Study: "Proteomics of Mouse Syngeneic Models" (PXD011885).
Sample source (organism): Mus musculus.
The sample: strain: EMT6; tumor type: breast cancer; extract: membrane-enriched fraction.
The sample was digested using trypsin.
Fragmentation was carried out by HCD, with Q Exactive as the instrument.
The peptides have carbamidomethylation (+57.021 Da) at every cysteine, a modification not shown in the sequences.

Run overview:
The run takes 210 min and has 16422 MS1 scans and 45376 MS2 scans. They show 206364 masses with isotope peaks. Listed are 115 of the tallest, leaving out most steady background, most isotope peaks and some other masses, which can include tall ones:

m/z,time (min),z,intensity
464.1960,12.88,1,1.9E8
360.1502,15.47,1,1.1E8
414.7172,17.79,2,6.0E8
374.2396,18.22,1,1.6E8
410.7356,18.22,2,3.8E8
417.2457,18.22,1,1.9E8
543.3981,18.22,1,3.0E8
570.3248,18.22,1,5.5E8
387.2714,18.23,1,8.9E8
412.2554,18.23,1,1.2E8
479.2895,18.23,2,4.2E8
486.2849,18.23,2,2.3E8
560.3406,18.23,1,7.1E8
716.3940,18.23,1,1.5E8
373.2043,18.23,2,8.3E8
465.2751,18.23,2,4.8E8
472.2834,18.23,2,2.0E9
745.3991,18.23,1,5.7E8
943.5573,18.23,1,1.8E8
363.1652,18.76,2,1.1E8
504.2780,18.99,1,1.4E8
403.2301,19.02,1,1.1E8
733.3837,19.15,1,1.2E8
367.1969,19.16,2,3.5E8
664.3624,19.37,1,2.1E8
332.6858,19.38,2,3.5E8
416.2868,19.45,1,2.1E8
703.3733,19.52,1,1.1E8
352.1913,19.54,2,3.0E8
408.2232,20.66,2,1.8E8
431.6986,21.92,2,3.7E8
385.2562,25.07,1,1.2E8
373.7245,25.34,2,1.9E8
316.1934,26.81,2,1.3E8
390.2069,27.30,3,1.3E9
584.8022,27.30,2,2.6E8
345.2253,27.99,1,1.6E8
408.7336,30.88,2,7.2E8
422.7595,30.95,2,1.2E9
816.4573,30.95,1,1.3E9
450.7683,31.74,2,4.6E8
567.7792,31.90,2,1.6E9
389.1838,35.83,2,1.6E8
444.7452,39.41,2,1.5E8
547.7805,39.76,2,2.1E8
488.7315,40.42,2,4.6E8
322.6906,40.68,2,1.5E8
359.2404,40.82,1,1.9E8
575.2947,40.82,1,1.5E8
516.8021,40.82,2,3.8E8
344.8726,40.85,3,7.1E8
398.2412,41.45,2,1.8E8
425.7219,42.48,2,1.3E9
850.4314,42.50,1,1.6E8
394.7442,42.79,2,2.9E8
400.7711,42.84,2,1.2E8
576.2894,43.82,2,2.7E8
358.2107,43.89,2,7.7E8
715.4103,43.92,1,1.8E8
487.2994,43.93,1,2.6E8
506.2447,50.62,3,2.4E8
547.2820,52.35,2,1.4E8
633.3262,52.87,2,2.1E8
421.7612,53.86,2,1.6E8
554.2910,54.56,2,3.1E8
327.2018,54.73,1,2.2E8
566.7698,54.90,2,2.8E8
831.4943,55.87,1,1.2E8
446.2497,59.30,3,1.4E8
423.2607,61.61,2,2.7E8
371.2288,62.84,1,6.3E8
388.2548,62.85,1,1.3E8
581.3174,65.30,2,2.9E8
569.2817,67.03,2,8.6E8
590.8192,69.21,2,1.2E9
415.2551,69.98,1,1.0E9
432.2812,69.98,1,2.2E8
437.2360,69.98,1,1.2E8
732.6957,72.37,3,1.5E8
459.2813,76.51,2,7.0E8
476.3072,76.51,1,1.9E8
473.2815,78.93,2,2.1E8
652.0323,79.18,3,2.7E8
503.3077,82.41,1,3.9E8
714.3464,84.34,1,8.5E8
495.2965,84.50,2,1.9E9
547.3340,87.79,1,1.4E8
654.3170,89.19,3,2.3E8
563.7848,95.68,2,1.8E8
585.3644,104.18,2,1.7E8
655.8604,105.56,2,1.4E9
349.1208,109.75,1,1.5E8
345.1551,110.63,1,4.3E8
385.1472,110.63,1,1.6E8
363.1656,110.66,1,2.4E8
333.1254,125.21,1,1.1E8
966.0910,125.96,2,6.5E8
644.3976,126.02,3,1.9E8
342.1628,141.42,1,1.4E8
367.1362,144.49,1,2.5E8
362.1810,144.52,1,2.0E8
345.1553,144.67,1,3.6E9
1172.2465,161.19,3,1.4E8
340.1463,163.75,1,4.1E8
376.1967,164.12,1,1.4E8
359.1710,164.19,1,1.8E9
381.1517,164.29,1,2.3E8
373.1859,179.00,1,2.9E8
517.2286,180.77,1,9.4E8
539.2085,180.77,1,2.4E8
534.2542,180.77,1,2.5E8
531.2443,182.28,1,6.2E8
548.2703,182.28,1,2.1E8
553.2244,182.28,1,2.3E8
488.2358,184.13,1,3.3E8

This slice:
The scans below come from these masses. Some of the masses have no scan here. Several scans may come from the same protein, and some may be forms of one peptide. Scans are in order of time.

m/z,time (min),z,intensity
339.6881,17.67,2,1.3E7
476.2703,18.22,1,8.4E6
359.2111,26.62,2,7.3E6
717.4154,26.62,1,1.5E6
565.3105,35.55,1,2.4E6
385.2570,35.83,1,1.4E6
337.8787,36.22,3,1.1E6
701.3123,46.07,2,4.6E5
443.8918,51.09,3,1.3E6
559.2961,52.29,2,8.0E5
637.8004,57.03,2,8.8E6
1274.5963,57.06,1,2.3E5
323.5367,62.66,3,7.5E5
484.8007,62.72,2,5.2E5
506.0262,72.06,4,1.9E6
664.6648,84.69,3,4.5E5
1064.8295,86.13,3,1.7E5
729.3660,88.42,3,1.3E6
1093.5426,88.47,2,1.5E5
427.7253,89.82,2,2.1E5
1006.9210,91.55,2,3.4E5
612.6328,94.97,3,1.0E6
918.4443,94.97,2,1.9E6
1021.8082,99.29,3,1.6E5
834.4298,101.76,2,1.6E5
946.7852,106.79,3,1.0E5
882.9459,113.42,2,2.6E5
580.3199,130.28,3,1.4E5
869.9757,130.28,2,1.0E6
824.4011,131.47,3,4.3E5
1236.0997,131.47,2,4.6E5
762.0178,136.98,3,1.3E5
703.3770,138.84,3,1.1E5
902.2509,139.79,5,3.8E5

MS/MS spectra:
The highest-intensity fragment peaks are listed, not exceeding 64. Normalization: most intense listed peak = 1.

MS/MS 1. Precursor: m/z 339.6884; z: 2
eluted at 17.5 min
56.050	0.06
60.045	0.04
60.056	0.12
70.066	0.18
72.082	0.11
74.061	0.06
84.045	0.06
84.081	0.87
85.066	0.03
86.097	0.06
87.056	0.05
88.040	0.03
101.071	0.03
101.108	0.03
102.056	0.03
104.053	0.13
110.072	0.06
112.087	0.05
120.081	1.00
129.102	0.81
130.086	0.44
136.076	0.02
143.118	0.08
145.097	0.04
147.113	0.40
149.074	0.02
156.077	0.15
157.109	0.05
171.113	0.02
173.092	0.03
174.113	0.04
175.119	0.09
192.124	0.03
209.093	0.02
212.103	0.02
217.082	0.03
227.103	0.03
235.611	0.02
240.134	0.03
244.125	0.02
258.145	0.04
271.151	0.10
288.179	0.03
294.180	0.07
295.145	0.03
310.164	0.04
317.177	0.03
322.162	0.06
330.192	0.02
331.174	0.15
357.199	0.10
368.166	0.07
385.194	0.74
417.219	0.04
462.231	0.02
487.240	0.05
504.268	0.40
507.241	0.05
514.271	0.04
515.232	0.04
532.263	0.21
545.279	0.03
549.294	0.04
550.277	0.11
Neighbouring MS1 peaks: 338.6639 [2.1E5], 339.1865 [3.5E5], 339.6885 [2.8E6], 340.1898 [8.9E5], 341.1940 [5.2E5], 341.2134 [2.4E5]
Candidate sequences: unknown

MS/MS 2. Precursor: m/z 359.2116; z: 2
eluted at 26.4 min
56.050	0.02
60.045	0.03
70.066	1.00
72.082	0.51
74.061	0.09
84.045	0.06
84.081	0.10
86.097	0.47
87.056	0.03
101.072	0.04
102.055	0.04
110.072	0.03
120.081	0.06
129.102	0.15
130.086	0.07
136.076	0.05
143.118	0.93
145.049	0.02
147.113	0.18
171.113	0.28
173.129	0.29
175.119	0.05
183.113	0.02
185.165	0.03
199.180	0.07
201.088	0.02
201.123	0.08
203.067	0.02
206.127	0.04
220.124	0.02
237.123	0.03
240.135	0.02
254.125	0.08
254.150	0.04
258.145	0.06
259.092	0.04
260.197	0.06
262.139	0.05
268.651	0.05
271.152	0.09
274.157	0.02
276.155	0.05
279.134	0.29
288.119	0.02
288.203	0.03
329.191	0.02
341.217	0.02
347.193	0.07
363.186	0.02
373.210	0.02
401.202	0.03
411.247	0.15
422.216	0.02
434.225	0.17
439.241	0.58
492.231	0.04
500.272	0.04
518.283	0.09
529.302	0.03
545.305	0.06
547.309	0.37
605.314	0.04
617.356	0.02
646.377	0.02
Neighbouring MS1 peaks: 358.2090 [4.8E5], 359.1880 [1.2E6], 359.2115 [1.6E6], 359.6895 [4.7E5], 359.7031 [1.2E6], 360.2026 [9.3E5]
Candidate sequences:
1. AVLSAEK - 0.99
Protein: Serpin H1 (Serpinh1, P19324) (or a close relative)
Marked peaks:
56.050	0.02 <unknown>
60.045	0.03 <immonium S>
70.066	1.00 <unknown>
72.082	0.51 <immonium V>
74.061	0.09 <unknown>
84.045	0.06 <immonium E-H2O>
84.081	0.10 <immonium K-NH3>
86.097	0.47 <immonium L/I>
87.056	0.03 <unknown>
101.072	0.04 <unknown>
102.055	0.04 <immonium E>
110.072	0.03 <unknown>
120.081	0.06 <unknown>
129.102	0.15 <y1-H2O>
130.086	0.07 <y1-NH3>
136.076	0.05 <unknown>
143.118	0.93 <a2>
145.049	0.02 <unknown>
147.113	0.18 <y1>
171.113	0.28 <b2>
173.129	0.29 <internal-LS-CO>
175.119	0.05 <unknown>
183.113	0.02 <internal-LS-H2O>
185.165	0.03 <unknown>
199.180	0.07 <unknown>
201.088	0.02 <internal-AE>
201.123	0.08 <internal-LS>
203.067	0.02 <unknown>
206.127	0.04 <unknown>
220.124	0.02 <unknown>
237.123	0.03 <unknown>
240.135	0.02 <unknown>
254.125	0.08 <unknown>
254.150	0.04 <unknown>
258.145	0.06 <y2-H2O>
259.092	0.04 <unknown>
260.197	0.06 <unknown>
262.139	0.05 <unknown>
268.651	0.05 <unknown>
271.152	0.09 <unknown>
274.157	0.02 <y5^2>
276.155	0.05 <y2>
279.134	0.29 <unknown>
288.119	0.02 <internal-SAE>
288.203	0.03 <unknown>
329.191	0.02 <unknown>
341.217	0.02 <unknown>
347.193	0.07 <y3>
363.186	0.02 <unknown>
373.210	0.02 <unknown>
401.202	0.03 <internal-LSAE>
411.247	0.15 <unknown>
422.216	0.02 <unknown>
434.225	0.17 <y4>
439.241	0.58 <unknown>
492.231	0.04 <unknown>
500.272	0.04 <unknown>
518.283	0.09 <unknown>
529.302	0.03 <y5-H2O>
545.305	0.06 <unknown>
547.309	0.37 <y5>
605.314	0.04 <unknown>
617.356	0.02 <unknown>
646.377	0.02 <y6>

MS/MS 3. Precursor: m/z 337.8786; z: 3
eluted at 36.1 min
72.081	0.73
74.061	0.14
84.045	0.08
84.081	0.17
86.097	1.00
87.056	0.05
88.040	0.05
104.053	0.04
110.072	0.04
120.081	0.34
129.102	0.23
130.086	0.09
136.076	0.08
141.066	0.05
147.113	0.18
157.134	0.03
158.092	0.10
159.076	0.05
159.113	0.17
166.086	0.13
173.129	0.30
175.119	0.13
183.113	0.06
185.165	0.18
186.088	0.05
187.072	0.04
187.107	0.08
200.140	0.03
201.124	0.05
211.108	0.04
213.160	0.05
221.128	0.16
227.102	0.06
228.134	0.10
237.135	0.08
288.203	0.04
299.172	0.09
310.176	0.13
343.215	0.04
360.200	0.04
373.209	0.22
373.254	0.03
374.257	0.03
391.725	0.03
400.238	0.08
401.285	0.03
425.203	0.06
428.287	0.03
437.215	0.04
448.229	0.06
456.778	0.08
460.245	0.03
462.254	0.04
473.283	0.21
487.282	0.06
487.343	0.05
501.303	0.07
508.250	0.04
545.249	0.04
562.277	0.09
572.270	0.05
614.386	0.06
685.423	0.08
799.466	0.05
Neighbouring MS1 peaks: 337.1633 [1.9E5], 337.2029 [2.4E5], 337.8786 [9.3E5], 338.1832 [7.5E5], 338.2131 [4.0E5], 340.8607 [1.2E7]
Candidate sequences:
1. VLNALKPEK - 0.99
Protein: Monofunctional C1-tetrahydrofolate synthase, mitochondrial (Mthfd1l, Q3V3R1)
Marked peaks:
72.081	0.73 <immonium V>
74.061	0.14 <y1^2>
84.045	0.08 <immonium E-H2O>
84.081	0.17 <immonium K-NH3>
86.097	1.00 <immonium L/I>
87.056	0.05 <immonium N>
88.040	0.05 <unknown>
104.053	0.04 <unknown>
110.072	0.04 <unknown>
120.081	0.34 <unknown>
129.102	0.23 <y1-H2O>
130.086	0.09 <y1-NH3>
136.076	0.08 <unknown>
141.066	0.05 <unknown>
147.113	0.18 <y1>
157.134	0.03 <unknown>
158.092	0.10 <internal-NA-CO>
159.076	0.05 <unknown>
159.113	0.17 <unknown>
166.086	0.13 <unknown>
173.129	0.30 <unknown>
175.119	0.13 <unknown>
183.113	0.06 <unknown>
185.165	0.18 <a2>
186.088	0.05 <internal-NA>
187.072	0.04 <unknown>
187.107	0.08 <y3^2>
200.140	0.03 <internal-LN-CO>
201.124	0.05 <unknown>
211.108	0.04 <unknown>
213.160	0.05 <b2>
221.128	0.16 <unknown>
227.102	0.06 <internal-PE>
228.134	0.10 <internal-LN>
237.135	0.08 <unknown>
288.203	0.04 <unknown>
299.172	0.09 <internal-LNA>
310.176	0.13 <b3-NH3>
343.215	0.04 <y6^2>
360.200	0.04 <unknown>
373.209	0.22 <y3>
373.254	0.03 <unknown>
374.257	0.03 <unknown>
391.725	0.03 <y7-NH3^2>
400.238	0.08 <y7^2>
401.285	0.03 <unknown>
425.203	0.06 <unknown>
428.287	0.03 <unknown>
437.215	0.04 <unknown>
448.229	0.06 <unknown>
456.778	0.08 <y8^2>
460.245	0.03 <unknown>
462.254	0.04 <unknown>
473.283	0.21 <unknown>
487.282	0.06 <unknown>
487.343	0.05 <unknown>
501.303	0.07 <y4>
508.250	0.04 <unknown>
545.249	0.04 <unknown>
562.277	0.09 <unknown>
572.270	0.05 <unknown>
614.386	0.06 <y5>
685.423	0.08 <y6>
799.466	0.05 <y7>

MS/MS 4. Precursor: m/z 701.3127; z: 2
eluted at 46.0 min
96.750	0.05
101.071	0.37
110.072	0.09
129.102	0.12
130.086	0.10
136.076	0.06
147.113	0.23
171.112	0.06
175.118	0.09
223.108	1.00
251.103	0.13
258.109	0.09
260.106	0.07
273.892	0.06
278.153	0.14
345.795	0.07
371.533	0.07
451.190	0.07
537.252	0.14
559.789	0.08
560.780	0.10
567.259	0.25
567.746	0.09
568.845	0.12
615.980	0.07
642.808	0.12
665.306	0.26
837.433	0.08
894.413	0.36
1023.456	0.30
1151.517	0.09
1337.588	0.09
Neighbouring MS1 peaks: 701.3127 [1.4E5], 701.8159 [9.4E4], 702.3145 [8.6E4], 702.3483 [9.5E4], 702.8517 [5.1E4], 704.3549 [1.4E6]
Candidate sequences:
1. SYQETQQMQMK - 0.99
Protein: Kinectin (Ktn1, Q61595)
Marked peaks:
96.750	0.05 <unknown>
101.071	0.37 <immonium Q>
110.072	0.09 <unknown>
129.102	0.12 <y1-H2O>
130.086	0.10 <y1-NH3>
136.076	0.06 <immonium Y>
147.113	0.23 <y1>
171.112	0.06 <unknown>
175.118	0.09 <unknown>
223.108	1.00 <a2>
251.103	0.13 <b2>
258.109	0.09 <internal-QE>
260.106	0.07 <internal-QM>
273.892	0.06 <unknown>
278.153	0.14 <y2>
345.795	0.07 <unknown>
371.533	0.07 <unknown>
451.190	0.07 <unknown>
537.252	0.14 <y4>
559.789	0.08 <unknown>
560.780	0.10 <unknown>
567.259	0.25 <y9-H2O^2>
567.746	0.09 <y9-NH3^2>
568.845	0.12 <unknown>
615.980	0.07 <unknown>
642.808	0.12 <unknown>
665.306	0.26 <y5>
837.433	0.08 <unknown>
894.413	0.36 <y7>
1023.456	0.30 <y8>
1151.517	0.09 <y9>
1337.588	0.09 <unknown>

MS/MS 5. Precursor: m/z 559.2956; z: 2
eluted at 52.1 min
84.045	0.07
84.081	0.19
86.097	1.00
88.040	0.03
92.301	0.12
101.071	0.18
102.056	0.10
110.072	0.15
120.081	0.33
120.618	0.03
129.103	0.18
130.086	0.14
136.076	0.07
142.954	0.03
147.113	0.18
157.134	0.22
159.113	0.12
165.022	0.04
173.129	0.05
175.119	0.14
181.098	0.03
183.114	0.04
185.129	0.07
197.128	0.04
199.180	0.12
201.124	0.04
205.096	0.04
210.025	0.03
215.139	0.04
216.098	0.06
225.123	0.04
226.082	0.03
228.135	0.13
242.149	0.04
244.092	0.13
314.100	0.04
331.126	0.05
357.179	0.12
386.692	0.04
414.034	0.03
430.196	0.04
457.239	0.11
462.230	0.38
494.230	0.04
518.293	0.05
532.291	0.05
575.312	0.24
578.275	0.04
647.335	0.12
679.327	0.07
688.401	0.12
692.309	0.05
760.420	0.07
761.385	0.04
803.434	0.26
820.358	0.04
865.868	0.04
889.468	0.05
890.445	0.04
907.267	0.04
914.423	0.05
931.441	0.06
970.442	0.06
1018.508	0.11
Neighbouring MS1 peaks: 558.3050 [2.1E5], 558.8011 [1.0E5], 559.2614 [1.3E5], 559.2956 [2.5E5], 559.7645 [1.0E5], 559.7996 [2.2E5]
Candidate sequences:
1. VSQDLIGTER - 0.99
Protein: Inhibitor of nuclear factor kappa-B kinase-interacting protein (Ikbip, Q9DBZ1)
Marked peaks:
84.045	0.07 <immonium E-H2O>
84.081	0.19 <unknown>
86.097	1.00 <immonium L/I>
88.040	0.03 <immonium D>
92.301	0.12 <unknown>
101.071	0.18 <immonium Q>
102.056	0.10 <immonium E>
110.072	0.15 <unknown>
120.081	0.33 <unknown>
120.618	0.03 <unknown>
129.103	0.18 <unknown>
130.086	0.14 <unknown>
136.076	0.07 <unknown>
142.954	0.03 <unknown>
147.113	0.18 <unknown>
157.134	0.22 <unknown>
159.113	0.12 <a2>
165.022	0.04 <unknown>
173.129	0.05 <unknown>
175.119	0.14 <y1>
181.098	0.03 <unknown>
183.114	0.04 <unknown>
185.129	0.07 <unknown>
197.128	0.04 <unknown>
199.180	0.12 <unknown>
201.124	0.04 <unknown>
205.096	0.04 <unknown>
210.025	0.03 <unknown>
215.139	0.04 <unknown>
216.098	0.06 <unknown>
225.123	0.04 <unknown>
226.082	0.03 <unknown>
228.135	0.13 <unknown>
242.149	0.04 <unknown>
244.092	0.13 <unknown>
314.100	0.04 <unknown>
331.126	0.05 <internal-SQD>
357.179	0.12 <internal-QDL>
386.692	0.04 <unknown>
414.034	0.03 <unknown>
430.196	0.04 <b4>
457.239	0.11 <y8-H2O^2>
462.230	0.38 <y4>
494.230	0.04 <unknown>
518.293	0.05 <unknown>
532.291	0.05 <unknown>
575.312	0.24 <y5>
578.275	0.04 <unknown>
647.335	0.12 <unknown>
679.327	0.07 <unknown>
688.401	0.12 <y6>
692.309	0.05 <unknown>
760.420	0.07 <unknown>
761.385	0.04 <unknown>
803.434	0.26 <y7>
820.358	0.04 <unknown>
865.868	0.04 <unknown>
889.468	0.05 <unknown>
890.445	0.04 <unknown>
907.267	0.04 <unknown>
914.423	0.05 <unknown>
931.441	0.06 <unknown>
970.442	0.06 <unknown>
1018.508	0.11 <y9>

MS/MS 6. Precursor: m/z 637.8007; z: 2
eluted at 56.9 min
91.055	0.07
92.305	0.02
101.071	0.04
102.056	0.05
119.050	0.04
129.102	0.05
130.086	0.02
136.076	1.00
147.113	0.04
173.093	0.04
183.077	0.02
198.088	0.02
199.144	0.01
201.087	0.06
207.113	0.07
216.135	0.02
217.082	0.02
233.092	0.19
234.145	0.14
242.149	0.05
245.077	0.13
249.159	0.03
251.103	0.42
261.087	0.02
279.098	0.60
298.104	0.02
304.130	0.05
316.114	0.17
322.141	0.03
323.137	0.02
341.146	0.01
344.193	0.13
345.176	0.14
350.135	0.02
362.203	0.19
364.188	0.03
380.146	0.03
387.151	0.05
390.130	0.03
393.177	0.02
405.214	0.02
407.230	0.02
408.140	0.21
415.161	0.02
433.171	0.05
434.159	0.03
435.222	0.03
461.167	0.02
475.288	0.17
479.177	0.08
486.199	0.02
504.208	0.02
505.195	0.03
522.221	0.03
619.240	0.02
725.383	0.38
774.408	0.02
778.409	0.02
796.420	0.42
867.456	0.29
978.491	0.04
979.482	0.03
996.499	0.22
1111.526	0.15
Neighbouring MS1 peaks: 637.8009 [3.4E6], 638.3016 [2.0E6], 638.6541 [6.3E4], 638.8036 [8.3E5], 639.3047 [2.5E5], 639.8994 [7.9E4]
Candidate sequences:
1. YDEAASYIQSK - 0.99
Protein: Guanine nucleotide-binding protein G(i) subunit alpha-2 (Gnai2, P08752)
Marked peaks:
91.055	0.07 <unknown>
92.305	0.02 <unknown>
101.071	0.04 <immonium Q>
102.056	0.05 <immonium E>
119.050	0.04 <unknown>
129.102	0.05 <y1-H2O>
130.086	0.02 <y1-NH3>
136.076	1.00 <immonium Y>
147.113	0.04 <y1>
173.093	0.04 <internal-EA-CO>
183.077	0.02 <internal-EA-H2O>
198.088	0.02 <unknown>
199.144	0.01 <unknown>
201.087	0.06 <internal-EA>
207.113	0.07 <unknown>
216.135	0.02 <y2-H2O>
217.082	0.02 <internal-DE-CO>
233.092	0.19 <unknown>
234.145	0.14 <y2>
242.149	0.05 <internal-IQ>
245.077	0.13 <internal-DE>
249.159	0.03 <unknown>
251.103	0.42 <a2>
261.087	0.02 <b2-H2O>
279.098	0.60 <b2>
298.104	0.02 <internal-DEA-H2O>
304.130	0.05 <internal-ASY-H2O>
316.114	0.17 <internal-DEA>
322.141	0.03 <internal-ASY>
323.137	0.02 <unknown>
341.146	0.01 <unknown>
344.193	0.13 <y3-H2O>
345.176	0.14 <y3-NH3>
350.135	0.02 <unknown>
362.203	0.19 <y3>
364.188	0.03 <internal-SYI>
380.146	0.03 <a3>
387.151	0.05 <internal-DEAA>
390.130	0.03 <b3-H2O>
393.177	0.02 <internal-AASY>
405.214	0.02 <internal-YIQ>
407.230	0.02 <unknown>
408.140	0.21 <b3>
415.161	0.02 <unknown>
433.171	0.05 <unknown>
434.159	0.03 <unknown>
435.222	0.03 <internal-ASYI>
461.167	0.02 <b4-H2O>
475.288	0.17 <y4>
479.177	0.08 <b4>
486.199	0.02 <unknown>
504.208	0.02 <unknown>
505.195	0.03 <unknown>
522.221	0.03 <unknown>
619.240	0.02 <b6-H2O>
725.383	0.38 <y6>
774.408	0.02 <unknown>
778.409	0.02 <y7-H2O>
796.420	0.42 <y7>
867.456	0.29 <y8>
978.491	0.04 <y9-H2O>
979.482	0.03 <y9-NH3>
996.499	0.22 <y9>
1111.526	0.15 <y10>

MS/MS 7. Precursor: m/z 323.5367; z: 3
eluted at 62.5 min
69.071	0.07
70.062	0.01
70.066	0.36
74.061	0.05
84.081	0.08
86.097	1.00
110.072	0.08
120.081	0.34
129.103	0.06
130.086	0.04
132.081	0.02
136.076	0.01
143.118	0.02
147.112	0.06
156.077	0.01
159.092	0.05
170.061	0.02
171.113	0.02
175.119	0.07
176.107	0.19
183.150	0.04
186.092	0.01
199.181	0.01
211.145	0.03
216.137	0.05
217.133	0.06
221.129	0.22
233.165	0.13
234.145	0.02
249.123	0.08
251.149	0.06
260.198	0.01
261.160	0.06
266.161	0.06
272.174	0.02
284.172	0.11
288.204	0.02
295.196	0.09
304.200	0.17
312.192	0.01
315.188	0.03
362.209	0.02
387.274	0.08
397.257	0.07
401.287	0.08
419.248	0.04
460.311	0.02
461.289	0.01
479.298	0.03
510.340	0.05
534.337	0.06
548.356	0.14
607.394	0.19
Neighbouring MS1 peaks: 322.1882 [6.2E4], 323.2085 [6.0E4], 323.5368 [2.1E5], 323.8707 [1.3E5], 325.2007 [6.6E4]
Candidate sequences:
1. IFTPLLHK - 0.99
Protein: Glucose-6-phosphate 1-dehydrogenase X (G6pdx, Q00612) (or a close relative)
Marked peaks:
69.071	0.07 <unknown>
70.062	0.01 <unknown>
70.066	0.36 <immonium P>
74.061	0.05 <y1^2>
84.081	0.08 <immonium K-NH3>
86.097	1.00 <immonium L/I>
110.072	0.08 <immonium H>
120.081	0.34 <immonium F>
129.103	0.06 <y1-H2O>
130.086	0.04 <y1-NH3>
132.081	0.02 <unknown>
136.076	0.01 <unknown>
143.118	0.02 <unknown>
147.112	0.06 <y1>
156.077	0.01 <unknown>
159.092	0.05 <unknown>
170.061	0.02 <unknown>
171.113	0.02 <unknown>
175.119	0.07 <unknown>
176.107	0.19 <unknown>
183.150	0.04 <internal-PL-CO>
186.092	0.01 <unknown>
199.181	0.01 <unknown>
211.145	0.03 <internal-PL>
216.137	0.05 <unknown>
217.133	0.06 <unknown>
221.129	0.22 <internal-FT-CO>
233.165	0.13 <a2>
234.145	0.02 <unknown>
249.123	0.08 <internal-FT>
251.149	0.06 <internal-LH>
260.198	0.01 <unknown>
261.160	0.06 <b2>
266.161	0.06 <y2-H2O>
272.174	0.02 <unknown>
284.172	0.11 <y2>
288.204	0.02 <unknown>
295.196	0.09 <unknown>
304.200	0.17 <y5^2>
312.192	0.01 <internal-TPL>
315.188	0.03 <unknown>
362.209	0.02 <b3>
387.274	0.08 <unknown>
397.257	0.07 <y3>
401.287	0.08 <unknown>
419.248	0.04 <unknown>
460.311	0.02 <unknown>
461.289	0.01 <internal-PLLH>
479.298	0.03 <unknown>
510.340	0.05 <y4>
534.337	0.06 <unknown>
548.356	0.14 <unknown>
607.394	0.19 <y5>

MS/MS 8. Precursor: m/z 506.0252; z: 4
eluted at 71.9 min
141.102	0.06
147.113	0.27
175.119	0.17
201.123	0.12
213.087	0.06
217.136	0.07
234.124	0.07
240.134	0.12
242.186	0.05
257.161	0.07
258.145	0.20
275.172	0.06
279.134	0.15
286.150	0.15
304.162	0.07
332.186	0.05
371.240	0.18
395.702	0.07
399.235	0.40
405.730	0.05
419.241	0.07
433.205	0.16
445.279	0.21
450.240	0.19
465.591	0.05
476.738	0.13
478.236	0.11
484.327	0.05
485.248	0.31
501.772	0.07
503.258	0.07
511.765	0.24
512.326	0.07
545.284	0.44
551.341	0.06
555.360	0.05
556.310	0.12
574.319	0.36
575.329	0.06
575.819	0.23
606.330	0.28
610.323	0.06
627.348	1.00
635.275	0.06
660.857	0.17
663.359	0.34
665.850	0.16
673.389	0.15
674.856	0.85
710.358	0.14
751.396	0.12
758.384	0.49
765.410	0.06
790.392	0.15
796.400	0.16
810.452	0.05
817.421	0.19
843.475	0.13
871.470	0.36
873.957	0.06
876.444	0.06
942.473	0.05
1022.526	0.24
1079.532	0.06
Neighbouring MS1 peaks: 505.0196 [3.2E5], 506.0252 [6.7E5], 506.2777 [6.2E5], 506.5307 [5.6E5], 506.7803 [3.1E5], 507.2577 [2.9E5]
Candidate sequences:
1. REIIDMIKPDHVEGIQK - 0.90
Protein: Kinectin (Ktn1, Q61595)
Marked peaks:
141.102	0.06 <unknown>
147.113	0.27 <y1>
175.119	0.17 <unknown>
201.123	0.12 <unknown>
213.087	0.06 <internal-PD>
217.136	0.07 <unknown>
234.124	0.07 <unknown>
240.134	0.12 <unknown>
242.186	0.05 <internal-IK>
257.161	0.07 <y2-H2O>
258.145	0.20 <y2-NH3>
275.172	0.06 <y2>
279.134	0.15 <unknown>
286.150	0.15 <b2>
304.162	0.07 <unknown>
332.186	0.05 <unknown>
371.240	0.18 <a3>
395.702	0.07 <unknown>
399.235	0.40 <b3>
405.730	0.05 <y7^2>
419.241	0.07 <unknown>
433.205	0.16 <unknown>
445.279	0.21 <y4>
450.240	0.19 <b11^3>
465.591	0.05 <y12^3>
476.738	0.13 <unknown>
478.236	0.11 <unknown>
484.327	0.05 <a4>
485.248	0.31 <unknown>
501.772	0.07 <precursor-NH3^4>
503.258	0.07 <y9-NH3^2>
511.765	0.24 <y9^2>
512.326	0.07 <b4>
545.284	0.44 <b14^3>
551.341	0.06 <unknown>
555.360	0.05 <unknown>
556.310	0.12 <y5-H2O>
574.319	0.36 <y5>
575.329	0.06 <unknown>
575.819	0.23 <y10^2>
606.330	0.28 <b10^2>
610.323	0.06 <b5-NH3>
627.348	1.00 <b5>
635.275	0.06 <internal-PDHVEG>
660.857	0.17 <unknown>
663.359	0.34 <unknown>
665.850	0.16 <b11-H2O^2>
673.389	0.15 <y6>
674.856	0.85 <b11^2>
710.358	0.14 <unknown>
751.396	0.12 <unknown>
758.384	0.49 <b6>
765.410	0.06 <unknown>
790.392	0.15 <unknown>
796.400	0.16 <unknown>
810.452	0.05 <y7>
817.421	0.19 <b14^2>
843.475	0.13 <a7>
871.470	0.36 <b7>
873.957	0.06 <b15^2>
876.444	0.06 <unknown>
942.473	0.05 <unknown>
1022.526	0.24 <y9>
1079.532	0.06 <unknown>

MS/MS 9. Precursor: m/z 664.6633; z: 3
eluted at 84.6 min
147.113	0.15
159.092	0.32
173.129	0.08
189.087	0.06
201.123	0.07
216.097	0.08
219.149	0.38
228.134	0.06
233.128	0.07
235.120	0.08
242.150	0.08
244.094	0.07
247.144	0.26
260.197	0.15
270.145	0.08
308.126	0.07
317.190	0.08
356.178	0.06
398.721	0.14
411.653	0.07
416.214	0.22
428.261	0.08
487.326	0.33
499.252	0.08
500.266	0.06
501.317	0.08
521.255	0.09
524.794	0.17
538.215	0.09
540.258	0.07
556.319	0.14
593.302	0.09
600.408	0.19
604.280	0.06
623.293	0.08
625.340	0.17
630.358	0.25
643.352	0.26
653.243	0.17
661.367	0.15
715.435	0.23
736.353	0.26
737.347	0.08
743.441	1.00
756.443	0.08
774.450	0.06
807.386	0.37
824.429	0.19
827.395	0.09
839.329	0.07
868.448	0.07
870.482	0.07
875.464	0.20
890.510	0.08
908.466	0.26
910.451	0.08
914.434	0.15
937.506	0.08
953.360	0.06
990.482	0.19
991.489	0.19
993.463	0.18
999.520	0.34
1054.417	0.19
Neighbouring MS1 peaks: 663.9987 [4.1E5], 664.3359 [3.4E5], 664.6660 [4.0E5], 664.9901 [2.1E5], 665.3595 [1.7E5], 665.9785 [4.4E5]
Candidate sequences:
1. RSALQSINEWASQTTDGK - 0.99
Protein: Serpin H1 (Serpinh1, P19324)
Marked peaks:
147.113	0.15 <y1>
159.092	0.32 <immonium W>
173.129	0.08 <unknown>
189.087	0.06 <unknown>
201.123	0.07 <unknown>
216.097	0.08 <unknown>
219.149	0.38 <unknown>
228.134	0.06 <unknown>
233.128	0.07 <unknown>
235.120	0.08 <unknown>
242.150	0.08 <unknown>
244.094	0.07 <unknown>
247.144	0.26 <unknown>
260.197	0.15 <unknown>
270.145	0.08 <b5-NH3^2>
308.126	0.07 <unknown>
317.190	0.08 <unknown>
356.178	0.06 <unknown>
398.721	0.14 <unknown>
411.653	0.07 <unknown>
416.214	0.22 <unknown>
428.261	0.08 <b4>
487.326	0.33 <unknown>
499.252	0.08 <unknown>
500.266	0.06 <b9^2>
501.317	0.08 <unknown>
521.255	0.09 <y5>
524.794	0.17 <unknown>
538.215	0.09 <unknown>
540.258	0.07 <unknown>
556.319	0.14 <b5>
593.302	0.09 <b10^2>
600.408	0.19 <unknown>
604.280	0.06 <unknown>
623.293	0.08 <unknown>
625.340	0.17 <b6-H2O>
630.358	0.25 <unknown>
643.352	0.26 <b6>
653.243	0.17 <unknown>
661.367	0.15 <unknown>
715.435	0.23 <unknown>
736.353	0.26 <y7>
737.347	0.08 <unknown>
743.441	1.00 <unknown>
756.443	0.08 <b7>
774.450	0.06 <unknown>
807.386	0.37 <y8>
824.429	0.19 <unknown>
827.395	0.09 <unknown>
839.329	0.07 <unknown>
868.448	0.07 <unknown>
870.482	0.07 <b8>
875.464	0.20 <unknown>
890.510	0.08 <unknown>
908.466	0.26 <unknown>
910.451	0.08 <unknown>
914.434	0.15 <b17-H2O^2>
937.506	0.08 <unknown>
953.360	0.06 <unknown>
990.482	0.19 <unknown>
991.489	0.19 <unknown>
993.463	0.18 <y9>
999.520	0.34 <b9>
1054.417	0.19 <unknown>

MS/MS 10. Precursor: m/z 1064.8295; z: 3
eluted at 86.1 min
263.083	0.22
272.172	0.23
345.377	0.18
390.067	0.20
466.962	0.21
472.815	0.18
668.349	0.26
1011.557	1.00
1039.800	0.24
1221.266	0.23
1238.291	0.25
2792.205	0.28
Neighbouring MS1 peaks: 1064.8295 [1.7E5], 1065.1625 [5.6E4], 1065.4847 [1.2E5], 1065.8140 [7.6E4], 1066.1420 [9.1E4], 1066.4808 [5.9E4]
Candidate sequences:
1. TSPQEDSGACSVSQSDSTQDIPSSNILQPR with an M+1 precursor - 0.55
Protein: Zinc finger protein 280C (Znf280c, Q6P3Y5), if the peptide is right
Marked peaks:
263.083	0.22 <unknown>
272.172	0.23 <y2>
345.377	0.18 <unknown>
390.067	0.20 <unknown>
466.962	0.21 <unknown>
472.815	0.18 <unknown>
668.349	0.26 <unknown>
1011.557	1.00 <y9>
1039.800	0.24 <unknown>
1221.266	0.23 <unknown>
1238.291	0.25 <unknown>
2792.205	0.28 <b27>

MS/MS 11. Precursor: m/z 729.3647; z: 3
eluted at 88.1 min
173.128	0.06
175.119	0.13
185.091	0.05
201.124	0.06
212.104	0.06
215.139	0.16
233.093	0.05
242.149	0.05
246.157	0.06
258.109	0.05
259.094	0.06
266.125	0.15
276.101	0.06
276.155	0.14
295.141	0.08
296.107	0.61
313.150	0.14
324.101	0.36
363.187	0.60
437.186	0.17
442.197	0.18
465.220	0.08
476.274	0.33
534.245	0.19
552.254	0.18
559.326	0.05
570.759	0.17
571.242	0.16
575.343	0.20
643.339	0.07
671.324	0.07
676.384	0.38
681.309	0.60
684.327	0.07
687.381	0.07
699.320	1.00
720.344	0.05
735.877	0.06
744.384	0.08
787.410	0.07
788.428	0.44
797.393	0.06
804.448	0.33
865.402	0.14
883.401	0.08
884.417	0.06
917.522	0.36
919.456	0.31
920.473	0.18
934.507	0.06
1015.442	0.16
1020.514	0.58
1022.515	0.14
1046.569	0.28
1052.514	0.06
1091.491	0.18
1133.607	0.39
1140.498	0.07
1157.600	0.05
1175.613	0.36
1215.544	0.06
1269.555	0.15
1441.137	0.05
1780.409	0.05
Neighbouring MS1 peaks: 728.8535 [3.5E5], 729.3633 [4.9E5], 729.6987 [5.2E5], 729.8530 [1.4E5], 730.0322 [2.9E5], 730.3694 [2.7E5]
Candidate sequences:
1. HQQASFPSQEELQTVISEK - 0.99
Protein: Kinectin (Ktn1, Q61595)
Marked peaks:
173.128	0.06 <internal-TV-CO>
175.119	0.13 <unknown>
185.091	0.05 <internal-PS>
201.124	0.06 <internal-TV>
212.104	0.06 <unknown>
215.139	0.16 <unknown>
233.093	0.05 <unknown>
242.149	0.05 <internal-LQ>
246.157	0.06 <unknown>
258.109	0.05 <internal-QE>
259.094	0.06 <internal-EE>
266.125	0.15 <b2>
276.101	0.06 <unknown>
276.155	0.14 <y2>
295.141	0.08 <internal-PSQ-H2O>
296.107	0.61 <unknown>
313.150	0.14 <internal-PSQ>
324.101	0.36 <unknown>
363.187	0.60 <y3>
437.186	0.17 <unknown>
442.197	0.18 <unknown>
465.220	0.08 <b4>
476.274	0.33 <y4>
534.245	0.19 <b5-H2O>
552.254	0.18 <b5>
559.326	0.05 <unknown>
570.759	0.17 <b10^2>
571.242	0.16 <unknown>
575.343	0.20 <y5>
643.339	0.07 <y11-H2O^2>
671.324	0.07 <a6>
676.384	0.38 <y6>
681.309	0.60 <b6-H2O>
684.327	0.07 <unknown>
687.381	0.07 <unknown>
699.320	1.00 <b6>
720.344	0.05 <unknown>
735.877	0.06 <y13-NH3^2>
744.384	0.08 <y13^2>
787.410	0.07 <y7-NH3>
788.428	0.44 <unknown>
797.393	0.06 <unknown>
804.448	0.33 <y7>
865.402	0.14 <b8-H2O>
883.401	0.08 <b8>
884.417	0.06 <unknown>
917.522	0.36 <y8>
919.456	0.31 <unknown>
920.473	0.18 <unknown>
934.507	0.06 <unknown>
1015.442	0.16 <unknown>
1020.514	0.58 <unknown>
1022.515	0.14 <unknown>
1046.569	0.28 <y9>
1052.514	0.06 <unknown>
1091.491	0.18 <unknown>
1133.607	0.39 <unknown>
1140.498	0.07 <b10>
1157.600	0.05 <y10-H2O>
1175.613	0.36 <y10>
1215.544	0.06 <unknown>
1269.555	0.15 <b11>
1441.137	0.05 <unknown>
1780.409	0.05 <unknown>
Further peaks fit a co-eluting peptide: CYLTMTQALEAR, charge 2, m/z 728.85; its peaks: y1 175.119, y2 246.157, b2 324.101, b3 437.186, y6 687.381, y7 788.428, y9 1020.514

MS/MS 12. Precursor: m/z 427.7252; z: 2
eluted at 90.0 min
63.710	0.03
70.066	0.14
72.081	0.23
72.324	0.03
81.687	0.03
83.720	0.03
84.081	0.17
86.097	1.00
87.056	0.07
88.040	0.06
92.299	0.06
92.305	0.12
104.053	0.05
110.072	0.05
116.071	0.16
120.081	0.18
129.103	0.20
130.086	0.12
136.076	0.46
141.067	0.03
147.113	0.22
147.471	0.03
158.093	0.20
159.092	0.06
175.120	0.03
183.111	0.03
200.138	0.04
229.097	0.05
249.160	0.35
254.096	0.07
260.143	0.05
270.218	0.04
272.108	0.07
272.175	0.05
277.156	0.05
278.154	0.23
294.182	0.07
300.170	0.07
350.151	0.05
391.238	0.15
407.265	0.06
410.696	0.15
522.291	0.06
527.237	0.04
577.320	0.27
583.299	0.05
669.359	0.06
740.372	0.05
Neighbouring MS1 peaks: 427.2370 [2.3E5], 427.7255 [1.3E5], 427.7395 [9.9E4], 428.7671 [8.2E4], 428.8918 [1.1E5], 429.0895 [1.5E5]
Candidate sequences:
1. NAFDLFK - 0.90
Protein: M-phase phosphoprotein 8 (Mphosph8, Q3TYA6)
Marked peaks:
63.710	0.03 <unknown>
70.066	0.14 <unknown>
72.081	0.23 <unknown>
72.324	0.03 <unknown>
81.687	0.03 <unknown>
83.720	0.03 <unknown>
84.081	0.17 <immonium K-NH3>
86.097	1.00 <immonium L/I>
87.056	0.07 <a1>
88.040	0.06 <immonium D>
92.299	0.06 <unknown>
92.305	0.12 <unknown>
104.053	0.05 <unknown>
110.072	0.05 <unknown>
116.071	0.16 <unknown>
120.081	0.18 <immonium F>
129.103	0.20 <y1-H2O>
130.086	0.12 <y1-NH3>
136.076	0.46 <unknown>
141.067	0.03 <unknown>
147.113	0.22 <y1>
147.471	0.03 <unknown>
158.093	0.20 <a2>
159.092	0.06 <unknown>
175.120	0.03 <unknown>
183.111	0.03 <unknown>
200.138	0.04 <unknown>
229.097	0.05 <unknown>
249.160	0.35 <unknown>
254.096	0.07 <unknown>
260.143	0.05 <unknown>
270.218	0.04 <unknown>
272.108	0.07 <unknown>
272.175	0.05 <unknown>
277.156	0.05 <y2-NH3>
278.154	0.23 <unknown>
294.182	0.07 <y2>
300.170	0.07 <unknown>
350.151	0.05 <unknown>
391.238	0.15 <unknown>
407.265	0.06 <y3>
410.696	0.15 <unknown>
522.291	0.06 <y4>
527.237	0.04 <unknown>
577.320	0.27 <unknown>
583.299	0.05 <unknown>
669.359	0.06 <y5>
740.372	0.05 <unknown>

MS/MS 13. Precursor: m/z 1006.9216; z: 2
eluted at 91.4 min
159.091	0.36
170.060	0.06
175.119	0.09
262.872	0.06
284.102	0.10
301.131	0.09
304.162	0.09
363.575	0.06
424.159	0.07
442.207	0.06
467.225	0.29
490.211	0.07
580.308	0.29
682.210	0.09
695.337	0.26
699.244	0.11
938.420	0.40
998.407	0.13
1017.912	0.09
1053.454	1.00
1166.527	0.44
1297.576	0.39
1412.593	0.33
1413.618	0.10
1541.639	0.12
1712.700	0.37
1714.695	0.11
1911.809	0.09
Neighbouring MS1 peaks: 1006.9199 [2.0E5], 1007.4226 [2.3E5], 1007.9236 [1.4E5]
Candidate sequences:
1. WNGNEDMIDQDDLYER - 0.99
Protein: Prenylcysteine oxidase 1 (Pcyox1, Q9CQF9)
Marked peaks:
159.091	0.36 <immonium W>
170.060	0.06 <unknown>
175.119	0.09 <y1>
262.872	0.06 <unknown>
284.102	0.10 <b2-NH3>
301.131	0.09 <b2>
304.162	0.09 <y2>
363.575	0.06 <unknown>
424.159	0.07 <unknown>
442.207	0.06 <unknown>
467.225	0.29 <y3>
490.211	0.07 <unknown>
580.308	0.29 <y4>
682.210	0.09 <unknown>
695.337	0.26 <y5>
699.244	0.11 <b6-NH3>
938.420	0.40 <y7>
998.407	0.13 <precursor-NH3^2>
1017.912	0.09 <unknown>
1053.454	1.00 <y8>
1166.527	0.44 <y9>
1297.576	0.39 <y10>
1412.593	0.33 <y11>
1413.618	0.10 <unknown>
1541.639	0.12 <y12>
1712.700	0.37 <y14>
1714.695	0.11 <unknown>
1911.809	0.09 <unknown>

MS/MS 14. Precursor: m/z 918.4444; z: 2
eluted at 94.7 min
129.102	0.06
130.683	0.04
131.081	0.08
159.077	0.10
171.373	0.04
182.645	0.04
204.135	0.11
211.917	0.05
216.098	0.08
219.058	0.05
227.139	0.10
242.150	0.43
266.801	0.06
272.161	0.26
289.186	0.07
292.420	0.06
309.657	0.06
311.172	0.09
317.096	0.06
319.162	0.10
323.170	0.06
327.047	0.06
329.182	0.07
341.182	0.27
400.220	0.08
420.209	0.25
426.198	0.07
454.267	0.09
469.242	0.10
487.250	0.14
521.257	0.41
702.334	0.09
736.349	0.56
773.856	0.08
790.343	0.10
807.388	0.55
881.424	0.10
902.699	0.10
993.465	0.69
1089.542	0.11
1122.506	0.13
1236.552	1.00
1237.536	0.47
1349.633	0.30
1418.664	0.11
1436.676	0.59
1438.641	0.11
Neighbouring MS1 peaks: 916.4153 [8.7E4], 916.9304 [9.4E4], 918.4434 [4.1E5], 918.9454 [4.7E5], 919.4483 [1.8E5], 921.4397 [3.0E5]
Against scan 9, this peptide measures about 156.09 Da lighter. Recurring here: that scan's y5, y7, y8 and y9. Shifted by that mass: scan 9's b4 to 272.161 (b3 here), b5 to 400.220 (b4 here), b6 to 487.250 (b5 here).
Candidate sequences:
1. SALQSINEWASQTTDGK - 0.99
Protein: Serpin H1 (Serpinh1, P19324)
Marked peaks:
129.102	0.06 <y1-H2O>
130.683	0.04 <unknown>
131.081	0.08 <a2>
159.077	0.10 <b2>
171.373	0.04 <unknown>
182.645	0.04 <unknown>
204.135	0.11 <y2>
211.917	0.05 <unknown>
216.098	0.08 <internal-QS>
219.058	0.05 <unknown>
227.139	0.10 <unknown>
242.150	0.43 <internal-LQ>
266.801	0.06 <unknown>
272.161	0.26 <b3>
289.186	0.07 <unknown>
292.420	0.06 <unknown>
309.657	0.06 <unknown>
311.172	0.09 <internal-LQS-H2O>
317.096	0.06 <unknown>
319.162	0.10 <y3>
323.170	0.06 <unknown>
327.047	0.06 <unknown>
329.182	0.07 <internal-LQS>
341.182	0.27 <unknown>
400.220	0.08 <b4>
420.209	0.25 <y4>
426.198	0.07 <unknown>
454.267	0.09 <unknown>
469.242	0.10 <b5-H2O>
487.250	0.14 <b5>
521.257	0.41 <y5>
702.334	0.09 <unknown>
736.349	0.56 <y7>
773.856	0.08 <y14-H2O^2>
790.343	0.10 <unknown>
807.388	0.55 <y8>
881.424	0.10 <unknown>
902.699	0.10 <unknown>
993.465	0.69 <y9>
1089.542	0.11 <unknown>
1122.506	0.13 <y10>
1236.552	1.00 <y11>
1237.536	0.47 <unknown>
1349.633	0.30 <y12>
1418.664	0.11 <y13-H2O>
1436.676	0.59 <y13>
1438.641	0.11 <unknown>

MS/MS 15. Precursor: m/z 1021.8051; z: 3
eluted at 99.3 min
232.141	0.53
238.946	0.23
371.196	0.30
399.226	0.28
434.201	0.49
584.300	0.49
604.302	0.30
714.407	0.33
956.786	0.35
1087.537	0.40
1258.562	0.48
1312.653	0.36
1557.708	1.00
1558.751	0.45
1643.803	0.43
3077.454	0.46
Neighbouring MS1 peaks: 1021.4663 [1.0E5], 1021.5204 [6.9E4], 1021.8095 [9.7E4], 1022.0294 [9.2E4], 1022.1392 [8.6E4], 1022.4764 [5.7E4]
Candidate sequences:
1. QVNSLMQTEECPAEMVQQQQVAVSDGR with an M+1 precursor - 0.45
2. QVN[Deamidated]SLMQTEECPAEMVQQQQVAVSDGR - 0.10
The extra dalton could be deamidation or an isotope peak.
Protein: Serine incorporator 2 (Serinc2, Q8K0E7), if the peptide is right
Marked peaks for the leading candidate:
232.141	0.53 <y2>
238.946	0.23 <unknown>
371.196	0.30 <unknown>
399.226	0.28 <unknown>
434.201	0.49 <y4>
584.300	0.49 <unknown>
604.302	0.30 <y6>
714.407	0.33 <unknown>
956.786	0.35 <unknown>
1087.537	0.40 <y10>
1258.562	0.48 <unknown>
1312.653	0.36 <unknown>
1557.708	1.00 <y14-NH3>
1558.751	0.45 <unknown>
1643.803	0.43 <unknown>
3077.454	0.46 <unknown>

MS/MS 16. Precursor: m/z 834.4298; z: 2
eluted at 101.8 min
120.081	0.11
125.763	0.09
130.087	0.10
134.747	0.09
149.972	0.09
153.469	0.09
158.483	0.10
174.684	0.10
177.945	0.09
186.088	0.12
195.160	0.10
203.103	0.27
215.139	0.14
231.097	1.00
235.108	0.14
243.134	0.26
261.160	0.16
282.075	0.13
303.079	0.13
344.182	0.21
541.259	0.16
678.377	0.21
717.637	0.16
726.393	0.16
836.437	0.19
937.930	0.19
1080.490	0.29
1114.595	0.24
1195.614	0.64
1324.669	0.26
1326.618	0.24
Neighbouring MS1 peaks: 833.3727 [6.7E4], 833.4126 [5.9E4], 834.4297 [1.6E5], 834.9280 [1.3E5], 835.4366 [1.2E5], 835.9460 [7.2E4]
Candidate sequences:
1. TELESTSEIIGFDVK - 0.90
Protein: M-phase phosphoprotein 8 (Mphosph8, Q3TYA6)
Marked peaks:
120.081	0.11 <immonium F>
125.763	0.09 <unknown>
130.087	0.10 <y1-NH3>
134.747	0.09 <unknown>
149.972	0.09 <unknown>
153.469	0.09 <unknown>
158.483	0.10 <unknown>
174.684	0.10 <unknown>
177.945	0.09 <unknown>
186.088	0.12 <unknown>
195.160	0.10 <unknown>
203.103	0.27 <a2>
215.139	0.14 <internal-EL-CO>
231.097	1.00 <b2>
235.108	0.14 <unknown>
243.134	0.26 <internal-EL>
261.160	0.16 <unknown>
282.075	0.13 <unknown>
303.079	0.13 <unknown>
344.182	0.21 <b3>
541.259	0.16 <unknown>
678.377	0.21 <y6>
717.637	0.16 <unknown>
726.393	0.16 <unknown>
836.437	0.19 <unknown>
937.930	0.19 <unknown>
1080.490	0.29 <unknown>
1114.595	0.24 <unknown>
1195.614	0.64 <y11>
1324.669	0.26 <y12>
1326.618	0.24 <unknown>

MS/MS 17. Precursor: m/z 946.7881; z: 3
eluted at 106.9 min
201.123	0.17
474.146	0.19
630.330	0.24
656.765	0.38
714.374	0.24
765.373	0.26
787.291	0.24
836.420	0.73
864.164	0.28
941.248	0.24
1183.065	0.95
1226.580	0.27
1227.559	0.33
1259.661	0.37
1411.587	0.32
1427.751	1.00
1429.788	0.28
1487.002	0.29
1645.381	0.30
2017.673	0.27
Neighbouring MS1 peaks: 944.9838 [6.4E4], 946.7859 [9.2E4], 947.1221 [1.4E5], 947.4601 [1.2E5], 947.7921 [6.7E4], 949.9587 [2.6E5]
Candidate sequences:
1. LSDASPAEDEQFVPAPLNVAETSSSVR + a sodium ion in place of a proton (+21.982 Da) (site open) - 0.40
Protein: Kinectin (Ktn1, Q61595), if the peptide is right
Marked peaks:
201.123	0.17 <b2>
474.146	0.19 <unknown>
630.330	0.24 <y12^2>
656.765	0.38 <unknown>
714.374	0.24 <y14^2>
765.373	0.26 <y7>
787.291	0.24 <unknown>
836.420	0.73 <y8>
864.164	0.28 <unknown>
941.248	0.24 <unknown>
1183.065	0.95 <y22^2>
1226.580	0.27 <y23^2>
1227.559	0.33 <unknown>
1259.661	0.37 <y12>
1411.587	0.32 <b13>
1427.751	1.00 <y14>
1429.788	0.28 <unknown>
1487.002	0.29 <unknown>
1645.381	0.30 <unknown>
2017.673	0.27 <unknown>

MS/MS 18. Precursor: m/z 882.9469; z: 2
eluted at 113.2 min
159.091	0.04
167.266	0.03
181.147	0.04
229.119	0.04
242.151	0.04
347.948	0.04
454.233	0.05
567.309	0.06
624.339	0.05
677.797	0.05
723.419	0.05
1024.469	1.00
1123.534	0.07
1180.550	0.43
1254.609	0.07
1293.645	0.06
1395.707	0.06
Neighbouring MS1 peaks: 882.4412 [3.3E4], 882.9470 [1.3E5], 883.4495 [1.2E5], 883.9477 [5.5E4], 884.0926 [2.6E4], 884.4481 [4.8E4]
Candidate sequences:
1. AAVETLGVPCFLGGMSR - 0.90
Protein: 2-hydroxyacyl-CoA lyase 2 (Ilvbl, Q8BU33)
Marked peaks:
159.091	0.04 <unknown>
167.266	0.03 <unknown>
181.147	0.04 <unknown>
229.119	0.04 <internal-VE>
242.151	0.04 <b3>
347.948	0.04 <unknown>
454.233	0.05 <b5-H2O>
567.309	0.06 <b6-H2O>
624.339	0.05 <b7-H2O>
677.797	0.05 <unknown>
723.419	0.05 <unknown>
1024.469	1.00 <y9>
1123.534	0.07 <y10>
1180.550	0.43 <y11>
1254.609	0.07 <unknown>
1293.645	0.06 <y12>
1395.707	0.06 <unknown>

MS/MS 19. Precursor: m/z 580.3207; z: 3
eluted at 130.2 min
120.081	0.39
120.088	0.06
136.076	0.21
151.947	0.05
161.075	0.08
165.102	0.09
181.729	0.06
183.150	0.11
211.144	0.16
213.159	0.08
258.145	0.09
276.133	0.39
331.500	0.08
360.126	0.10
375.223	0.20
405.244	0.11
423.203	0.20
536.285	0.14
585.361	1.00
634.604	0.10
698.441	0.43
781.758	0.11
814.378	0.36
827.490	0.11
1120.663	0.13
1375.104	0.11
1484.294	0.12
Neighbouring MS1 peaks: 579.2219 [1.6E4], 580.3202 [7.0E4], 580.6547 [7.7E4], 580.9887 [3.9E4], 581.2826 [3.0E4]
Candidate sequences:
1. FQFLYDVQLPIVEK - 0.99
Protein: Monofunctional C1-tetrahydrofolate synthase, mitochondrial (Mthfd1l, Q3V3R1)
Marked peaks:
120.081	0.39 <immonium F>
120.088	0.06 <unknown>
136.076	0.21 <immonium Y>
151.947	0.05 <unknown>
161.075	0.08 <unknown>
165.102	0.09 <unknown>
181.729	0.06 <unknown>
183.150	0.11 <internal-LP-CO>
211.144	0.16 <internal-LP>
213.159	0.08 <internal-IV>
258.145	0.09 <y2-H2O>
276.133	0.39 <b2>
331.500	0.08 <unknown>
360.126	0.10 <unknown>
375.223	0.20 <y3>
405.244	0.11 <y7-NH3^2>
423.203	0.20 <b3>
536.285	0.14 <b4>
585.361	1.00 <y5>
634.604	0.10 <unknown>
698.441	0.43 <y6>
781.758	0.11 <unknown>
814.378	0.36 <b6>
827.490	0.11 <unknown>
1120.663	0.13 <unknown>
1375.104	0.11 <unknown>
1484.294	0.12 <unknown>

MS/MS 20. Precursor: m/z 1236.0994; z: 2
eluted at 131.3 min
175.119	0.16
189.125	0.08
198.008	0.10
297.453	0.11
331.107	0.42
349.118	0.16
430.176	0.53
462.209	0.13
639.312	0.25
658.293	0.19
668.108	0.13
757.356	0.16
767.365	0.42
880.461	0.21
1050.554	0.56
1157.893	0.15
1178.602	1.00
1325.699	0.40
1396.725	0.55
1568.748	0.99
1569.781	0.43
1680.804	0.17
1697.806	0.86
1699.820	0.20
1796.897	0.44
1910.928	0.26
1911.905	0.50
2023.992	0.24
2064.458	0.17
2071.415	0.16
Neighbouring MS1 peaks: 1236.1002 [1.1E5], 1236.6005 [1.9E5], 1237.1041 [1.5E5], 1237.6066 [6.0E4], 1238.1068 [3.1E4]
Candidate sequences:
1. SCTVLNVEGDAFGAGLLQSYVDR - 0.99
Protein: Amino acid transporter (Slc1a5, Q3UFR4)
Marked peaks:
175.119	0.16 <y1>
189.125	0.08 <unknown>
198.008	0.10 <unknown>
297.453	0.11 <unknown>
331.107	0.42 <b3-H2O>
349.118	0.16 <b3>
430.176	0.53 <b4-H2O>
462.209	0.13 <unknown>
639.312	0.25 <y5>
658.293	0.19 <b6-NH3>
668.108	0.13 <unknown>
757.356	0.16 <b7-NH3>
767.365	0.42 <y6>
880.461	0.21 <y7>
1050.554	0.56 <y9>
1157.893	0.15 <unknown>
1178.602	1.00 <y11>
1325.699	0.40 <y12>
1396.725	0.55 <y13>
1568.748	0.99 <y15>
1569.781	0.43 <unknown>
1680.804	0.17 <y16-NH3>
1697.806	0.86 <y16>
1699.820	0.20 <unknown>
1796.897	0.44 <y17>
1910.928	0.26 <y18>
1911.905	0.50 <unknown>
2023.992	0.24 <y19>
2064.458	0.17 <unknown>
2071.415	0.16 <unknown>

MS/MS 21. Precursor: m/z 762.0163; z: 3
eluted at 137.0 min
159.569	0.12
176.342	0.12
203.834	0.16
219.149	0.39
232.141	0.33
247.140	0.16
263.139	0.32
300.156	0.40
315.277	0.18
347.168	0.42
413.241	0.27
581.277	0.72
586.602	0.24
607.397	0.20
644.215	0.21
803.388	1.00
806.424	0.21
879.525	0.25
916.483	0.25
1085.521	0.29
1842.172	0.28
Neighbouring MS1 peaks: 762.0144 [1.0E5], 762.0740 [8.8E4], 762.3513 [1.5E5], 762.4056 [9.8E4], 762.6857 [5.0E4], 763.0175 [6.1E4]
Candidate sequences:
1. VFSDVMEDLYNYINPHN[Deamidated]GR - 0.90
Protein: Ribonucleoside-diphosphate reductase large subunit (Rrm1, P07742)
Marked peaks:
159.569	0.12 <unknown>
176.342	0.12 <unknown>
203.834	0.16 <unknown>
219.149	0.39 <a2>
232.141	0.33 <y2>
247.140	0.16 <b2>
263.139	0.32 <unknown>
300.156	0.40 <unknown>
315.277	0.18 <unknown>
347.168	0.42 <y3>
413.241	0.27 <unknown>
581.277	0.72 <y5>
586.602	0.24 <unknown>
607.397	0.20 <unknown>
644.215	0.21 <unknown>
803.388	1.00 <unknown>
806.424	0.21 <unknown>
879.525	0.25 <unknown>
916.483	0.25 <unknown>
1085.521	0.29 <y9>
1842.172	0.28 <unknown>

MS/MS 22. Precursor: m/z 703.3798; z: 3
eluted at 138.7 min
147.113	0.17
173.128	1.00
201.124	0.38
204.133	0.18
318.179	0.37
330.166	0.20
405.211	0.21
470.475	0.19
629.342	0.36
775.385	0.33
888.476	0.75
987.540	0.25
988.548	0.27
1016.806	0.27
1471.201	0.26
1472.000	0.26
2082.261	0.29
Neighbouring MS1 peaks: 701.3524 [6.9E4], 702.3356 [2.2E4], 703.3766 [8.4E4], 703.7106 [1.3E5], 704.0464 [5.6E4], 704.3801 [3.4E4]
Candidate sequences:
1. TVTDLVEYSIVIEQLSNGK - 0.99
Protein: a variant or close relative of Dolichyl-diphosphooligosaccharide--protein glycosyltransferase 48 kDa subunit (Ddost, O54734)
Marked peaks:
147.113	0.17 <y1>
173.128	1.00 <a2>
201.124	0.38 <b2>
204.133	0.18 <y2>
318.179	0.37 <y3>
330.166	0.20 <internal-TDL>
405.211	0.21 <y4>
470.475	0.19 <unknown>
629.342	0.36 <b6>
775.385	0.33 <y7>
888.476	0.75 <y8>
987.540	0.25 <y9>
988.548	0.27 <y9 M+1>
1016.806	0.27 <unknown>
1471.201	0.26 <unknown>
1472.000	0.26 <unknown>
2082.261	0.29 <unknown>

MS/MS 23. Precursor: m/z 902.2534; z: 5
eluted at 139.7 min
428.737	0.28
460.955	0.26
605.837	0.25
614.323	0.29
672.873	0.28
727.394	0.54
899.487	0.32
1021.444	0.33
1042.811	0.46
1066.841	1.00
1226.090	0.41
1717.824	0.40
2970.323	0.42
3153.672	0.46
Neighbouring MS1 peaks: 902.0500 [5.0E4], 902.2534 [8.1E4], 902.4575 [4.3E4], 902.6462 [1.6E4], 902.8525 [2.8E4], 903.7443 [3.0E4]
Candidate sequences:
1. KELENLATSLEHYKFIVDYCETHPEAAQEIEVELELSK with an M+2 precursor - 0.60
2. KEEQVISLGPQVAEGENVFGVCHIFASFNDTFVHVTDLSGK with an M+2 precursor - 0.15
Another sequence also explains some of the peaks.
Protein: KIF-binding protein (Kifbp, Q6ZPU9), if the peptide is right
Marked peaks for the leading candidate:
428.737	0.28 <unknown>
460.955	0.26 <unknown>
605.837	0.25 <unknown>
614.323	0.29 <b5>
672.873	0.28 <unknown>
727.394	0.54 <b6>
899.487	0.32 <b8>
1021.444	0.33 <unknown>
1042.811	0.46 <unknown>
1066.841	1.00 <unknown>
1226.090	0.41 <unknown>
1717.824	0.40 <unknown>
2970.323	0.42 <unknown>
3153.672	0.46 <unknown>

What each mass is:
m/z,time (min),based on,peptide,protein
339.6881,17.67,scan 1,unknown,-
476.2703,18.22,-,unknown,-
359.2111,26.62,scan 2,AVLSAEK,Serpinh1 (or a close relative)
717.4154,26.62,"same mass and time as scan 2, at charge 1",AVLSAEK,Serpinh1 (or a close relative)
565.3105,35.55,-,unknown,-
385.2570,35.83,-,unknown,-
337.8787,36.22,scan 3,VLNALKPEK,Mthfd1l
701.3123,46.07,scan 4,SYQETQQMQMK,Ktn1
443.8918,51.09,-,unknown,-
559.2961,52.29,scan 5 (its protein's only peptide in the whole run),VSQDLIGTER,Ikbip (rests on one peptide)
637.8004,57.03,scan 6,YDEAASYIQSK,Gnai2
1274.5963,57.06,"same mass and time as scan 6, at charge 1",YDEAASYIQSK,Gnai2
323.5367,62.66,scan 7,IFTPLLHK,G6pdx (or a close relative)
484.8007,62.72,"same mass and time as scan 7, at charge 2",IFTPLLHK,G6pdx (or a close relative)
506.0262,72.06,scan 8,REIIDMIKPDHVEGIQK,Ktn1
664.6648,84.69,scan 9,RSALQSINEWASQTTDGK,Serpinh1
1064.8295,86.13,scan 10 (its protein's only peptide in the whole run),TSPQEDSGACSVSQSDSTQDIPSSNILQPR with an M+1 precursor (uncertain),"Znf280c, if the peptide is right (rests on one peptide)"
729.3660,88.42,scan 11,HQQASFPSQEELQTVISEK,Ktn1
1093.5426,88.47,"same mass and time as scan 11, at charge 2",HQQASFPSQEELQTVISEK,Ktn1
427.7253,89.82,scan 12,NAFDLFK,Mphosph8
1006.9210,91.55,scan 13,WNGNEDMIDQDDLYER,Pcyox1
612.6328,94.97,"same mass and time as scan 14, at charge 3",SALQSINEWASQTTDGK,Serpinh1
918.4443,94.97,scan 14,SALQSINEWASQTTDGK,Serpinh1
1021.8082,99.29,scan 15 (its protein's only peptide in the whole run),QVNSLMQTEECPAEMVQQQQVAVSDGR with an M+1 precursor (only a guess),"Serinc2, if the peptide is right (rests on one peptide)"
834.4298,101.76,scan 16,TELESTSEIIGFDVK,Mphosph8
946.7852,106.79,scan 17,"LSDASPAEDEQFVPAPLNVAETSSSVR and a sodium ion in place of a proton (+21.982 Da), position not fixed by the fragments (only a guess)","Ktn1, if the peptide is right"
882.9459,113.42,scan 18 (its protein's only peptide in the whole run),AAVETLGVPCFLGGMSR,Ilvbl (rests on one peptide)
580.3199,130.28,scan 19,FQFLYDVQLPIVEK,Mthfd1l
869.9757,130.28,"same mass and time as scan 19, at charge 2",FQFLYDVQLPIVEK,Mthfd1l
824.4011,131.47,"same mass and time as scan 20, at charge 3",SCTVLNVEGDAFGAGLLQSYVDR,Slc1a5
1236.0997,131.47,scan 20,SCTVLNVEGDAFGAGLLQSYVDR,Slc1a5
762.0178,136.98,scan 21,VFSDVMEDLYNYINPHN[Deamidated]GR,Rrm1
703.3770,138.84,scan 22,TVTDLVEYSIVIEQLSNGK,a variant or close relative of Ddost
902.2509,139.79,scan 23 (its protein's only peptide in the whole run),KELENLATSLEHYKFIVDYCETHPEAAQEIEVELELSK with an M+2 precursor (uncertain),"Kifbp, if the peptide is right (rests on one peptide)"

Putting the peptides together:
- Scans 2, 9 and 14: 3 peptides of Serpin H1 (Serpinh1, P19324). These scans cover residues 94-100 and 166-183 of its 417 residues. 1 of the peptides could also come from a close relative.
- Scans 3 and 19: 2 peptides of Monofunctional C1-tetrahydrofolate synthase, mitochondrial (Mthfd1l, Q3V3R1). These scans cover residues 168-176 and 854-867 of its 977 residues.
- Scans 4, 8 and 11: 3 peptides of Kinectin (Ktn1, Q61595). These scans cover residues 252-268, 400-410 and 962-980 of its 1327 residues. Scan 17 may belong here too.
- Scans 12 and 16: 2 peptides of M-phase phosphoprotein 8 (Mphosph8, Q3TYA6). These scans cover residues 184-198 and 445-451 of its 858 residues.